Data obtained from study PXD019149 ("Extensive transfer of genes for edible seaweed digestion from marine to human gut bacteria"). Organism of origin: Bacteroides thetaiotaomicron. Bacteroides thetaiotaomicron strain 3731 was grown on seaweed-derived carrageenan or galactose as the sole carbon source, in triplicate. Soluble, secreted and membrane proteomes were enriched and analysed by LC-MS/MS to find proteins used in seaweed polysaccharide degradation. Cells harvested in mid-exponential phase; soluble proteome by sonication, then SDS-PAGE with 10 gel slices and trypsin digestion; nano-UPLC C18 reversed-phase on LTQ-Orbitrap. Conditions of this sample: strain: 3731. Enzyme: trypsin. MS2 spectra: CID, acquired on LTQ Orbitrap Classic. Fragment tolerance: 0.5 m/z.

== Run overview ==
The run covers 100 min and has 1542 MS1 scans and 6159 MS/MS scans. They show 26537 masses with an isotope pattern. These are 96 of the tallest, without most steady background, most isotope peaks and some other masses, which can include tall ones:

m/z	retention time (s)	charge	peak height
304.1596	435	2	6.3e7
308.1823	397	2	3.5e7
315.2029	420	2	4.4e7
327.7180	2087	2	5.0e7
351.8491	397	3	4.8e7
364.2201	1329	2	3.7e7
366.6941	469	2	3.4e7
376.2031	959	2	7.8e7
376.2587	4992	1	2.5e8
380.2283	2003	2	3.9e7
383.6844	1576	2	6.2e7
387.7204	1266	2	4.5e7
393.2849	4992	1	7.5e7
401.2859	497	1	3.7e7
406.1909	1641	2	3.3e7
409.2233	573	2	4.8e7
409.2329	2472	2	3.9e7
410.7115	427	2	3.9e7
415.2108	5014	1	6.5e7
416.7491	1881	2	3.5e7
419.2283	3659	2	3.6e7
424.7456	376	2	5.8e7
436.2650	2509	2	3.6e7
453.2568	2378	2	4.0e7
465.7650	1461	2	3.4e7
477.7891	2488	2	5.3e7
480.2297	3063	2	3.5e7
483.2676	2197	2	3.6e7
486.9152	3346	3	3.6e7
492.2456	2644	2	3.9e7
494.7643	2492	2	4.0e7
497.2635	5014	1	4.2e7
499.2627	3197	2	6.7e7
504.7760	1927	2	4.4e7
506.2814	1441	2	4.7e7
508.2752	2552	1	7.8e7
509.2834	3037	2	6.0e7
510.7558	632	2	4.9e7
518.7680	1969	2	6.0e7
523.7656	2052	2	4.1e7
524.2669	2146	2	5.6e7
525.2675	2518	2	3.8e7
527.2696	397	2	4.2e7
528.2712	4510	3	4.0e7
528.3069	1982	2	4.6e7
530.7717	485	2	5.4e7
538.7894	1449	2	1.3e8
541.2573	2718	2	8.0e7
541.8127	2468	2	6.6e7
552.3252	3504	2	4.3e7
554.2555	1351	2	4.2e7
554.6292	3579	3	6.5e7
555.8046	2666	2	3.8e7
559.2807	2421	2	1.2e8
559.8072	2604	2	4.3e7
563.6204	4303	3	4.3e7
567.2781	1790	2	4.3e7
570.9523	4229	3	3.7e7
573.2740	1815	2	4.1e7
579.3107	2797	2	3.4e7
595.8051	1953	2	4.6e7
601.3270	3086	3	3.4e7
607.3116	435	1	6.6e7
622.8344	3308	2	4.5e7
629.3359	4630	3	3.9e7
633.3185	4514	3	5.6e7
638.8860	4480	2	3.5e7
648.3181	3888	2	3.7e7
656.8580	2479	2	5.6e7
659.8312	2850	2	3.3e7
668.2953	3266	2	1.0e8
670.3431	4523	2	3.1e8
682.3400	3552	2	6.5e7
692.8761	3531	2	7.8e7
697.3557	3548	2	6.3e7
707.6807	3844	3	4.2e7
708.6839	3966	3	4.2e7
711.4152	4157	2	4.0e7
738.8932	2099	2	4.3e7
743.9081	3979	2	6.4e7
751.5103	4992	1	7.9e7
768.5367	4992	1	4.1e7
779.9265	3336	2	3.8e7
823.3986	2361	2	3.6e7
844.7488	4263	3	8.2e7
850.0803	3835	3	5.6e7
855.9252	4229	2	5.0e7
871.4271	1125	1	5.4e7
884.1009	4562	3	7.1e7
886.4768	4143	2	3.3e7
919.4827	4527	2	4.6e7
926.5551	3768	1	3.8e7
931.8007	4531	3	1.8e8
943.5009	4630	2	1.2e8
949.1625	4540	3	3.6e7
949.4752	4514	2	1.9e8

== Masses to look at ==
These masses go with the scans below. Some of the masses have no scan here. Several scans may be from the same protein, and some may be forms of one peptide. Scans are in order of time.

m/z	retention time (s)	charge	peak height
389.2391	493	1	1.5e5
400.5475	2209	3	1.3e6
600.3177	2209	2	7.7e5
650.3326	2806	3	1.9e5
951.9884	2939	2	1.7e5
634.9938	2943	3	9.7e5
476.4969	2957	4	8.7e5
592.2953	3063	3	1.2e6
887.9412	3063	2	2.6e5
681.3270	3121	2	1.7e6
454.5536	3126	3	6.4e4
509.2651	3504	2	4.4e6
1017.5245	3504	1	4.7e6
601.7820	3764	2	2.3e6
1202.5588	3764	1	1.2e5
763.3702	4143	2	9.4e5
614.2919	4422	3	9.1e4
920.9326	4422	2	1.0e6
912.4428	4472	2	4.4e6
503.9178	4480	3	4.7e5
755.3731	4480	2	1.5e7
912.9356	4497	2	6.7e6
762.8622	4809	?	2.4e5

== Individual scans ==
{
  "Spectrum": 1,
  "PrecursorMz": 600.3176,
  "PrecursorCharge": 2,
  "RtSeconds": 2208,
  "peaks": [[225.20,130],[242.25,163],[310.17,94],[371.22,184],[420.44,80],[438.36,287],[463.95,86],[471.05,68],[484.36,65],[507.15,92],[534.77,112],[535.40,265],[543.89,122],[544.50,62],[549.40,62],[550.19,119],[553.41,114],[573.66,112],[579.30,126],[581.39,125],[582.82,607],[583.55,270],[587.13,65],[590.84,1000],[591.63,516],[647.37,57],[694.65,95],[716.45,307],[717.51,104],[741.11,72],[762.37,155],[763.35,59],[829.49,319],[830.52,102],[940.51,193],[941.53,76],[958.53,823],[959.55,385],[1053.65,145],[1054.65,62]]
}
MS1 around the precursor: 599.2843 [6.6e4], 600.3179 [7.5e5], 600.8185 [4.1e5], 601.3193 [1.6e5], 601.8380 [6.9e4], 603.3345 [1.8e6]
Peak annotations: 310.17 = y2 +YK, 438.36 = y3 +K, 553.41 = y4 +D, 716.45 = y5 +Y, 829.49 = y6 +L, 958.53 = y7 +E, 543.89 = y8++ +Q, 242.25 = b2 +LQ, 371.22 = b3 +E, 484.36 = b4 +L, 647.37 = b5 +Y, 762.37 = b6 +D, 1053.65 = b8 +KY, 535.40 = y4-H2O, 940.51 = y7-H2O, 471.05 = y7-H2O++, 225.20 = b2-NH3, 590.84 = p-H2O++, 717.51 = y5 isotope, 763.35 = b6 isotope, 830.52 = y6 isotope, 959.55 = y7 isotope, 1054.65 = b8 isotope
Hits:
#1 LQELYDKYK (99%)
From: Glutathione peroxidase (BatF92_04570, A0A679HFA0)

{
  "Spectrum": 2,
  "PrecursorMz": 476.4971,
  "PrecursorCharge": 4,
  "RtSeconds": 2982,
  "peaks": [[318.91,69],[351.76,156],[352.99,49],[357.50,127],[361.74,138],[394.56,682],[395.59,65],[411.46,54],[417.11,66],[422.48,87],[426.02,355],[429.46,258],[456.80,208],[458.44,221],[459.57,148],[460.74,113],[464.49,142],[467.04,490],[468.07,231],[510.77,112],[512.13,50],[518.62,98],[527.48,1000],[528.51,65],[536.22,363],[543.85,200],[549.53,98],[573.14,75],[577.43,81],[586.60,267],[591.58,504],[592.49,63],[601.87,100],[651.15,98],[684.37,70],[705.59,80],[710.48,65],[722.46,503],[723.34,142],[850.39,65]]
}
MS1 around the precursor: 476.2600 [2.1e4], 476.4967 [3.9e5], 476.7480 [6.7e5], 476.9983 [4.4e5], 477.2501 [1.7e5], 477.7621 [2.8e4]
Peak annotations: 422.48 = y3 +FQK, 536.22 = y4 +N, 722.46 = y5 +W, 361.74 = y5++, 850.39 = y6 +Q, 426.02 = y6++, 429.46 = b8++, 527.48 = b10++ +PV, 591.58 = b11++ +Q, 684.37 = b12++ +W, 456.80 = b12+++, 543.85 = b14+++ +NF, 586.60 = b15+++ or y15-H2O+++, 723.34 = y5 isotope
Hits:
#1 KLN[Deamidated]GKEDAPVQWNFQK (90%)
From: Glutathione peroxidase (BatF92_04570, A0A679HFA0)

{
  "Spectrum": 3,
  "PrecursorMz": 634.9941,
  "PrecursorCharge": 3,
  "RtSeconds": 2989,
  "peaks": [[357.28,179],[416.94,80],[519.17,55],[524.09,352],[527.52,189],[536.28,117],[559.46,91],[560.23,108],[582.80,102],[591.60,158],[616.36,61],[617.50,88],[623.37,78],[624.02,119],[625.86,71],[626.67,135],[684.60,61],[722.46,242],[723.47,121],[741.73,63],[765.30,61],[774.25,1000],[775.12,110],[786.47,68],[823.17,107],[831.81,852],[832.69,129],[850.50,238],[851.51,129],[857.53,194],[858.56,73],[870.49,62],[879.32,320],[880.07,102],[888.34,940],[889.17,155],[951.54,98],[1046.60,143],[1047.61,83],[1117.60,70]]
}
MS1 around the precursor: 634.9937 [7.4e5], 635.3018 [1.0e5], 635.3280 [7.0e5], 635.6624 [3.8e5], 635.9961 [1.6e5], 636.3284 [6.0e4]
The same neutral mass as scan 2, in a different charge state and at about the same time. Shared peaks include that scan's b10++, b11++, b12++, y4, y5 and y6.
Peak annotations: 536.28 = y4, 722.46 = y5 +W, 850.50 = y6 +Q, 1046.60 = y8 +PV, 524.09 = y8++, 1117.60 = y9 +A, 559.46 = y9++, 774.25 = y13++, 831.81 = y14++ +N[Deamidated], 888.34 = y15++ +L, 357.28 = b3 +KLN[Deamidated], 786.47 = b7, 857.53 = b8 +A, 527.52 = b10++ +PV, 591.60 = b11++ +Q, 684.60 = b12++ +W, 741.73 = b13++ +N, 879.32 = b15++ +FQ, 723.47 = y5 isotope, 851.51 = y6 isotope, 858.56 = b8 isotope, 1047.61 = y8 isotope
Hits:
#1 KLN[Deamidated]GKEDAPVQWNFQK (95%)
From: Glutathione peroxidase (BatF92_04570, A0A679HFA0)

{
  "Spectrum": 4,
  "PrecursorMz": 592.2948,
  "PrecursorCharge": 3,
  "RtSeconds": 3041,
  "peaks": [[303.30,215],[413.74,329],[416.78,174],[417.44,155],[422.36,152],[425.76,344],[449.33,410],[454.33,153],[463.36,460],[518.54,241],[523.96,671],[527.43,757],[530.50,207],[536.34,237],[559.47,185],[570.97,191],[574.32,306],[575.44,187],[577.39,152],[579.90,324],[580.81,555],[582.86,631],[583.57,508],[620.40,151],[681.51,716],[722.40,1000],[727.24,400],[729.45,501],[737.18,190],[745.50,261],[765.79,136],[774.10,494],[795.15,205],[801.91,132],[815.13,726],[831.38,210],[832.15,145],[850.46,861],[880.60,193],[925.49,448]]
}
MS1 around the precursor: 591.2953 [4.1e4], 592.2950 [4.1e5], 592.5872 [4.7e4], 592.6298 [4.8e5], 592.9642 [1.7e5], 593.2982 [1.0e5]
Against scan 2, this peptide measures about 128.10 Da lighter. Shared peaks include that scan's y3, y4, y5, y6 and y6++. Shifted by that mass, divided by the ion's charge: scan 2's b10++ to 463.36 (b9++ here), b11++ to 527.43 (b10++ here), b12++ to 620.40 (b11++ here).
Peak annotations: 422.36 = y3 +FQK, 536.34 = y4 +N, 722.40 = y5 +W, 850.46 = y6 +Q, 425.76 = y6++, 523.96 = y8++ +PV, 559.47 = y9++ +A, 681.51 = y11++ +ED, 745.50 = y12++ +K, 774.10 = y13++ +G, 831.38 = y14++ +N[Deamidated], 729.45 = b7, 413.74 = b8++ +P, 925.49 = b9 +V, 463.36 = b9++, 527.43 = b10++ +Q, 620.40 = b11++ +W, 815.13 = b14++ +NFQ, 454.33 = b9-H2O++, 518.54 = b10-H2O++
Hits:
#1 LN[Deamidated]GKEDAPVQWNFQK (95%)
From: Glutathione peroxidase (BatF92_04570, A0A679HFA0)

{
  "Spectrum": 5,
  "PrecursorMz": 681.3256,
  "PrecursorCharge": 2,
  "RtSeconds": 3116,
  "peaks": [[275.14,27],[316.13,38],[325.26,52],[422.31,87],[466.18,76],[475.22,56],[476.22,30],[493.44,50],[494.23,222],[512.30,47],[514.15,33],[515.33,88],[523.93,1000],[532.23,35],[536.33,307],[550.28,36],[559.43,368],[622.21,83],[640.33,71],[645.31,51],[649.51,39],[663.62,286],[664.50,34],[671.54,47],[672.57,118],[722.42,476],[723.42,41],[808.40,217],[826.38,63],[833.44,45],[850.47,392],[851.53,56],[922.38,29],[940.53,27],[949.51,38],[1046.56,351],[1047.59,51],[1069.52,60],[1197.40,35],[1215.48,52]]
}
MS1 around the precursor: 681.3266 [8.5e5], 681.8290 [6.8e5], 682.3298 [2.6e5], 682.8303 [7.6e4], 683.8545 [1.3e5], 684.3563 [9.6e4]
Relative to scan 4, this peptide measures about 413.23 Da lighter. Recurring here: that scan's y3, y4, y5, y6, y8++ and y9++. Moved by the same mass, divided by the ion's charge: scan 4's b7 to 316.13 (b3 here), b9 to 512.30 (b5 here), y11++ to 475.22 (y7++ here).
Peak annotations: 275.14 = y2 +QK, 422.31 = y3 +F, 536.33 = y4 +N, 722.42 = y5 +W, 850.47 = y6 +Q, 949.51 = y7 +V, 475.22 = y7++, 1046.56 = y8 +P, 523.93 = y8++, 559.43 = y9++ +A, 316.13 = b3 +EDA, 512.30 = b5 +PV, 640.33 = b6 +Q, 826.38 = b7 +W, 940.53 = b8 +N, 833.44 = y6-NH3, 494.23 = b5-H2O, 622.21 = b6-H2O, 808.40 = b7-H2O, 922.38 = b8-H2O, 1069.52 = b9-H2O, 672.57 = p-H2O++, 723.42 = y5 isotope, 851.53 = y6 isotope, 1047.59 = y8 isotope
Hits:
#1 EDAPVQWNFQK (99%)
From: Glutathione peroxidase (BatF92_04570, A0A679HFA0)

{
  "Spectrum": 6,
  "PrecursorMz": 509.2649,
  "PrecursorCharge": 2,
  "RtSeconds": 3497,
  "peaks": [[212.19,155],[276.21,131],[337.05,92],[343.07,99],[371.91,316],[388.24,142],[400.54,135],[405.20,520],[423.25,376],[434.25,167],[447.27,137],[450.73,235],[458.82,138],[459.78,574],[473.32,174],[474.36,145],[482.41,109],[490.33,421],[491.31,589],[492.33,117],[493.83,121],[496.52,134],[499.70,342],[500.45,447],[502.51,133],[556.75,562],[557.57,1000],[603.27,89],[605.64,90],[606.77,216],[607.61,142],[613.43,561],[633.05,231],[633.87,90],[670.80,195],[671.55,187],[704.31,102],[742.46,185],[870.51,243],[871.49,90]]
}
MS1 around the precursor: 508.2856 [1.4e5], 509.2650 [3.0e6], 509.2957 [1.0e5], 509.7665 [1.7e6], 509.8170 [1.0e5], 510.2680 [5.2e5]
Peak annotations: 276.21 = y2 +QE, 405.20 = y3 +E, 704.31 = y5 +WI, 613.43 = b5, 742.46 = b6 +E, 870.51 = b7 +Q, 482.41 = b4-H2O, 500.45 = p-H2O++, 871.49 = b7 isotope
Hits:
#1 IVTWIEQE (99%)
From: Glutathione peroxidase (BatF92_04570, A0A679HFA0)

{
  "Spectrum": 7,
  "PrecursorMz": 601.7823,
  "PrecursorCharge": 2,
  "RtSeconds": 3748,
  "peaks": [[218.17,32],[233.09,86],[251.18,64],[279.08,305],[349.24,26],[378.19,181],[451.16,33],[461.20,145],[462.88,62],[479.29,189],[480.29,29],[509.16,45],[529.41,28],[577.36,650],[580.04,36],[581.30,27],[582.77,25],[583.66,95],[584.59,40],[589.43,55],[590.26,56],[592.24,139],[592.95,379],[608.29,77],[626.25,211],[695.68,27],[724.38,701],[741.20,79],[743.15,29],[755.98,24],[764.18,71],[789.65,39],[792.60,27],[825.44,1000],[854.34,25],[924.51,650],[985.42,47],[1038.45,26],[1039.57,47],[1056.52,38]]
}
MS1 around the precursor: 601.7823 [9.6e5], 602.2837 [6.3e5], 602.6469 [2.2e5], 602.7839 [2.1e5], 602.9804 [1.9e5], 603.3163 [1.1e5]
Peak annotations: 218.17 = y2 +AK, 349.24 = y3 +M, 480.29 = y4 +M, 577.36 = y5 +P, 724.38 = y6 +F, 825.44 = y7 +T, 924.51 = y8 +V, 462.88 = y8++, 1039.57 = y9 +D, 279.08 = b2 +YD, 378.19 = b3 +V, 479.29 = b4 +T, 626.25 = b5 +F, 854.34 = b7 +PM, 985.42 = b8 +M, 1056.52 = b9 +A, 461.20 = b4-H2O, 608.29 = b5-H2O, 1038.45 = b9-H2O, 251.18 = a2, 451.16 = a4, 592.95 = p-H2O++
Hits:
#1 YDVTFPMMAK (99%)
From: Glutathione peroxidase (BatF92_04570, A0A679HFA0)

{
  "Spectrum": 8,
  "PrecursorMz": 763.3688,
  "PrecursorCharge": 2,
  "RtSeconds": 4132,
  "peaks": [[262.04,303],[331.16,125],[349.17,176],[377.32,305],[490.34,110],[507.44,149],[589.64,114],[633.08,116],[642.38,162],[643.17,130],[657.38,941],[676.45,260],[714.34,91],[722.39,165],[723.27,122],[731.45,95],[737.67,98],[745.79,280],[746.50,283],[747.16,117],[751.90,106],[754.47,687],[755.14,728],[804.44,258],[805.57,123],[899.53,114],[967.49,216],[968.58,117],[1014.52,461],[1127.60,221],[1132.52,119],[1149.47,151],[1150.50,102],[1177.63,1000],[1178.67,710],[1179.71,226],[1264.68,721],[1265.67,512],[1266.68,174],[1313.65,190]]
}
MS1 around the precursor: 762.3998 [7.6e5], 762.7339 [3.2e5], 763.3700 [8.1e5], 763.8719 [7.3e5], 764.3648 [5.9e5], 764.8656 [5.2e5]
Peak annotations: 377.32 = y3 +TEK, 490.34 = y4 +L, 676.45 = y5 +W, 804.44 = y6 +Q, 967.49 = y7 +Y, 1177.63 = y9 +PL, 589.64 = y9++, 1264.68 = y10 +S, 633.08 = y10++, 262.04 = b2 +NM[Oxidation], 349.17 = b3 +S, 722.39 = b6 +PLY, 1149.47 = b9 +QWL, 331.16 = b3-H2O, 1132.52 = b9-NH3, 754.47 = p-H2O++, 805.57 = y6 isotope, 968.58 = y7 isotope, 1150.50 = b9 isotope, 1178.67 = y9 isotope, 1265.67 = y10 isotope
Hits:
#1 NM[Oxidation]SPLYQWLTEK (99%)
From: Glutathione peroxidase (BatF92_04570, A0A679HFA0)

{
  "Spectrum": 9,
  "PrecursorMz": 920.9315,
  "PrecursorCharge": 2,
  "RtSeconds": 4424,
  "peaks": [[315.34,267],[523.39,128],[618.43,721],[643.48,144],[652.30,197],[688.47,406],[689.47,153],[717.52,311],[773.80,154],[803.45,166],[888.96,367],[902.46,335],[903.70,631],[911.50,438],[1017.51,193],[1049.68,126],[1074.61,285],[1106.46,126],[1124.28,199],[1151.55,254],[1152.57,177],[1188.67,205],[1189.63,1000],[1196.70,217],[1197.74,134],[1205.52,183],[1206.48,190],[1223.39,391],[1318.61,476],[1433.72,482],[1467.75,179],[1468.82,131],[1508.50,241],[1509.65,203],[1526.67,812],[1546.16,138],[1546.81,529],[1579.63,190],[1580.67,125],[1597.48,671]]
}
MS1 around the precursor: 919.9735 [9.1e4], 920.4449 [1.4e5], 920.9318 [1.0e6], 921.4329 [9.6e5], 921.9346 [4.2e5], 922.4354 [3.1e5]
Peak annotations: 315.34 = y3 +APK, 618.43 = y6 +GFV, 717.52 = y7 +V, 903.70 = y8 +W, 1017.51 = y9 +N, 1074.61 = y10 +G, 1189.63 = y11 +N[Deamidated], 1318.61 = y12 +E, 1433.72 = y13 +D, 1546.81 = y14 +I, 773.80 = y14++, 523.39 = b4, 652.30 = b5 +E, 1124.28 = b9, 1223.39 = b10 +V, 1526.67 = b13 +GFV, 1597.48 = b14 +A, 1106.46 = b9-H2O, 1205.52 = b10-H2O, 1206.48 = b10-NH3, 1508.50 = b13-H2O, 1579.63 = b14-H2O, 911.50 = p-H2O++
Hits:
#1 FM[Oxidation]IDEN[Deamidated]GNWVGFVAPK (98%)
From: Glutathione peroxidase (BatF92_04570, A0A679HFA0)

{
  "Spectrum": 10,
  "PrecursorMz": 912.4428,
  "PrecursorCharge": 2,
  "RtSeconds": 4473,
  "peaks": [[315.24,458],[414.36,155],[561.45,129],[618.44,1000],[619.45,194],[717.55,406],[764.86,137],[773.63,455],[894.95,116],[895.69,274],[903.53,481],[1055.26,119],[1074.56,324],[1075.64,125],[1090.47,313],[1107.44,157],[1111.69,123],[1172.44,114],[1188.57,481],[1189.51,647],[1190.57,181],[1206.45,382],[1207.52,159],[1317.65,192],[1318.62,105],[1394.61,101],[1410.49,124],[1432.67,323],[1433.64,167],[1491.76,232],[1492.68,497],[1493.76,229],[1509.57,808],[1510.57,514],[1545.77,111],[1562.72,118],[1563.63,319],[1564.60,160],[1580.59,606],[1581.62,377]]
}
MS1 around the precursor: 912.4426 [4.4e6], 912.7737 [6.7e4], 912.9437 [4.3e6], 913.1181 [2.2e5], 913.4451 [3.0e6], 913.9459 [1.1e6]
Against scan 9, this peptide measures about 16.98 Da lighter. The peaks in common include that scan's y3, y6, y7, y10 and y14++. Moved by the same mass: scan 9's b9 to 1107.44, b10 to 1206.45, b13 to 1509.57, b14 to 1580.59.
Peak annotations: 315.24 = y3 +APK, 414.36 = y4 +V, 561.45 = y5 +F, 618.44 = y6 +G, 717.55 = y7 +V, 1074.56 = y10 +GNW, 1188.57 = y11 +N, 1317.65 = y12 +E, 1432.67 = y13 +D, 1545.77 = y14 +I, 773.63 = y14++, 1107.44 = b9, 1206.45 = b10 +V, 1410.49 = b12 +GF, 1509.57 = b13 +V, 1580.59 = b14 +A, 1090.47 = b9-NH3, 1189.51 = b10-NH3, 1491.76 = b13-H2O, 1492.68 = b13-NH3, 1562.72 = b14-H2O, 1563.63 = b14-NH3, 619.45 = y6 isotope, 1075.64 = y10 isotope, 1190.57 = b10-NH3 isotope, 1207.52 = b10 isotope, 1318.62 = y12 isotope, 1433.64 = y13 isotope, 1493.76 = b13-NH3 isotope, 1510.57 = b13 isotope, 1564.60 = b14-NH3 isotope, 1581.62 = b14 isotope
Hits:
#1 FMIDENGNWVGFVAPK (99%)
From: Glutathione peroxidase (BatF92_04570, A0A679HFA0)

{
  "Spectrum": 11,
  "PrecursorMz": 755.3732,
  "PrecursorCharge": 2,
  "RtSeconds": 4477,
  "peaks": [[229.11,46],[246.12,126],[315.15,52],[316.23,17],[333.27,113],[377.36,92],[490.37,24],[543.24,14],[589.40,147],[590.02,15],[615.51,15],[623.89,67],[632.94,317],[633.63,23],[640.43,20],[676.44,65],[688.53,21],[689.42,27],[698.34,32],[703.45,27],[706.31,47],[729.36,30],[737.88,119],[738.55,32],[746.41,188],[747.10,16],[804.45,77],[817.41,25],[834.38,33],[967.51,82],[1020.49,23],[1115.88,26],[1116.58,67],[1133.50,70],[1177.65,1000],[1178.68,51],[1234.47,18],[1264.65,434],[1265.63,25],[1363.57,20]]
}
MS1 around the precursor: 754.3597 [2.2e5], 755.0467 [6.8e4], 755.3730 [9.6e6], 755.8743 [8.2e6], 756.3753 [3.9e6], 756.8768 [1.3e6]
Relative to scan 8, this peptide measures about 15.99 Da lighter. The peaks in common include that scan's y4, y5, y6, y7, y9, y9++, y10 and y10++. Shifted by that mass: scan 8's b2 to 246.12, b3 to 333.27, b6 to 706.31, b9 to 1133.50.
Peak annotations: 377.36 = y3 +TEK, 490.37 = y4 +L, 676.44 = y5 +W, 804.45 = y6 +Q, 967.51 = y7 +Y, 1177.65 = y9 +PL, 589.40 = y9++, 1264.65 = y10 +S, 632.94 = y10++, 698.34 = y11++ +M, 246.12 = b2 +NM, 333.27 = b3 +S, 543.24 = b5 +PL, 706.31 = b6 +Y, 834.38 = b7 +Q, 1020.49 = b8 +W, 1133.50 = b9 +L, 1363.57 = b11 +TE, 623.89 = y10-H2O++, 229.11 = b2-NH3, 315.15 = b3-H2O, 817.41 = b7-NH3, 1116.58 = b9-NH3, 746.41 = p-H2O++, 1178.68 = y9 isotope, 1265.63 = y10 isotope
Hits:
#1 NMSPLYQWLTEK (99%)
From: Glutathione peroxidase (BatF92_04570, A0A679HFA0)

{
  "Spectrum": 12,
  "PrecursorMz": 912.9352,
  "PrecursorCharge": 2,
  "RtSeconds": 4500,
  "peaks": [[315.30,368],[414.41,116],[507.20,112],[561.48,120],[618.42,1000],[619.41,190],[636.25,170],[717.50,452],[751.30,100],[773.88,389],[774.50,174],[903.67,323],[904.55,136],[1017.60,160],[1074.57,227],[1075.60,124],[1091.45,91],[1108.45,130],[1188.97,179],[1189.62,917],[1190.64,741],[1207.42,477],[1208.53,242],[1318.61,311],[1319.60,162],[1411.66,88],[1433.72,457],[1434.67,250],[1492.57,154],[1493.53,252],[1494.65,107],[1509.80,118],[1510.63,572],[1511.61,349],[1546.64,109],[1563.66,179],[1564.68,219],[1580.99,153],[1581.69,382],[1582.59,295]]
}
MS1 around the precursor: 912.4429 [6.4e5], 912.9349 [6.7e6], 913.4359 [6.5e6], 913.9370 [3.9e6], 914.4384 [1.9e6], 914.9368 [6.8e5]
Against scan 10, this peptide measures about 0.98 Da heavier. Shared peaks include scan 10's y3, y4, y5, y6, y10 and y14++.
Peak annotations: 315.30 = y3 +APK, 414.41 = y4 +V, 561.48 = y5 +F, 618.42 = y6 +G, 1017.60 = y9 +NWV, 1074.57 = y10 +G, 1189.62 = y11 +N[Deamidated], 1318.61 = y12 +E, 1433.72 = y13 +D, 1546.64 = y14 +I, 773.88 = y14++, 507.20 = b4, 636.25 = b5 +E, 751.30 = b6 +N[Deamidated], 1108.45 = b9 +GNW, 1207.42 = b10 +V, 1411.66 = b12 +GF, 1510.63 = b13 +V, 1581.69 = b14 +A, 1091.45 = b9-NH3, 1492.57 = b13-H2O, 1563.66 = b14-H2O, 1564.68 = b14-NH3, 717.50 = y7 or y13++, 619.41 = y6 isotope, 1075.60 = y10 isotope, 1190.64 = y11 isotope, 1208.53 = b10 isotope, 1319.60 = y12 isotope, 1434.67 = y13 isotope, 1511.61 = b13 isotope, 1582.59 = b14 isotope
Hits:
#1 FMIDEN[Deamidated]GNWVGFVAPK (98%)
From: Glutathione peroxidase (BatF92_04570, A0A679HFA0)

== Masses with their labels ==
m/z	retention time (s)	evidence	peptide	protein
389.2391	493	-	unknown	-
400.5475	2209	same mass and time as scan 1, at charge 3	LQELYDKYK	Glutathione peroxidase (A0A679HFA0)
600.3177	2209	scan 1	LQELYDKYK	Glutathione peroxidase (A0A679HFA0)
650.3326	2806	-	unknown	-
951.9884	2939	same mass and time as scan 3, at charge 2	KLN[Deamidated]GKEDAPVQWNFQK	Glutathione peroxidase (A0A679HFA0)
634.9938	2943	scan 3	KLN[Deamidated]GKEDAPVQWNFQK	Glutathione peroxidase (A0A679HFA0)
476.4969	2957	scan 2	KLN[Deamidated]GKEDAPVQWNFQK	Glutathione peroxidase (A0A679HFA0)
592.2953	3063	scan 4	LN[Deamidated]GKEDAPVQWNFQK	Glutathione peroxidase (A0A679HFA0)
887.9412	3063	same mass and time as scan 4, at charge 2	LN[Deamidated]GKEDAPVQWNFQK	Glutathione peroxidase (A0A679HFA0)
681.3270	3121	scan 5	EDAPVQWNFQK	Glutathione peroxidase (A0A679HFA0)
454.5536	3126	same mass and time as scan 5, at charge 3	EDAPVQWNFQK	Glutathione peroxidase (A0A679HFA0)
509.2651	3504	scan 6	IVTWIEQE	Glutathione peroxidase (A0A679HFA0)
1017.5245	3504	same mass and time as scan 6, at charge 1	IVTWIEQE	Glutathione peroxidase (A0A679HFA0)
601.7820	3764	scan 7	YDVTFPMMAK	Glutathione peroxidase (A0A679HFA0)
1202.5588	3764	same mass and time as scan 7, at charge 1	YDVTFPMMAK	Glutathione peroxidase (A0A679HFA0)
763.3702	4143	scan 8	NM[Oxidation]SPLYQWLTEK	Glutathione peroxidase (A0A679HFA0)
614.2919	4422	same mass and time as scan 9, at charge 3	FM[Oxidation]IDEN[Deamidated]GNWVGFVAPK	Glutathione peroxidase (A0A679HFA0)
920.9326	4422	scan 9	FM[Oxidation]IDEN[Deamidated]GNWVGFVAPK	Glutathione peroxidase (A0A679HFA0)
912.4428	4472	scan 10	FMIDENGNWVGFVAPK	Glutathione peroxidase (A0A679HFA0)
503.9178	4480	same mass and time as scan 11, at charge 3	NMSPLYQWLTEK	Glutathione peroxidase (A0A679HFA0)
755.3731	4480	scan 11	NMSPLYQWLTEK	Glutathione peroxidase (A0A679HFA0)
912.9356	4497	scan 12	FMIDEN[Deamidated]GNWVGFVAPK	Glutathione peroxidase (A0A679HFA0)
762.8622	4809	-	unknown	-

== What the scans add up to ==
- Scans 1, 2, 3, 4, 5, 6, 7, 8, 9, 10, 11 and 12: 8 peptides of Glutathione peroxidase (BatF92_04570, A0A679HFA0). These scans cover residues 59-67, 100-109, 116-159 and 167-174 of its 174 residues.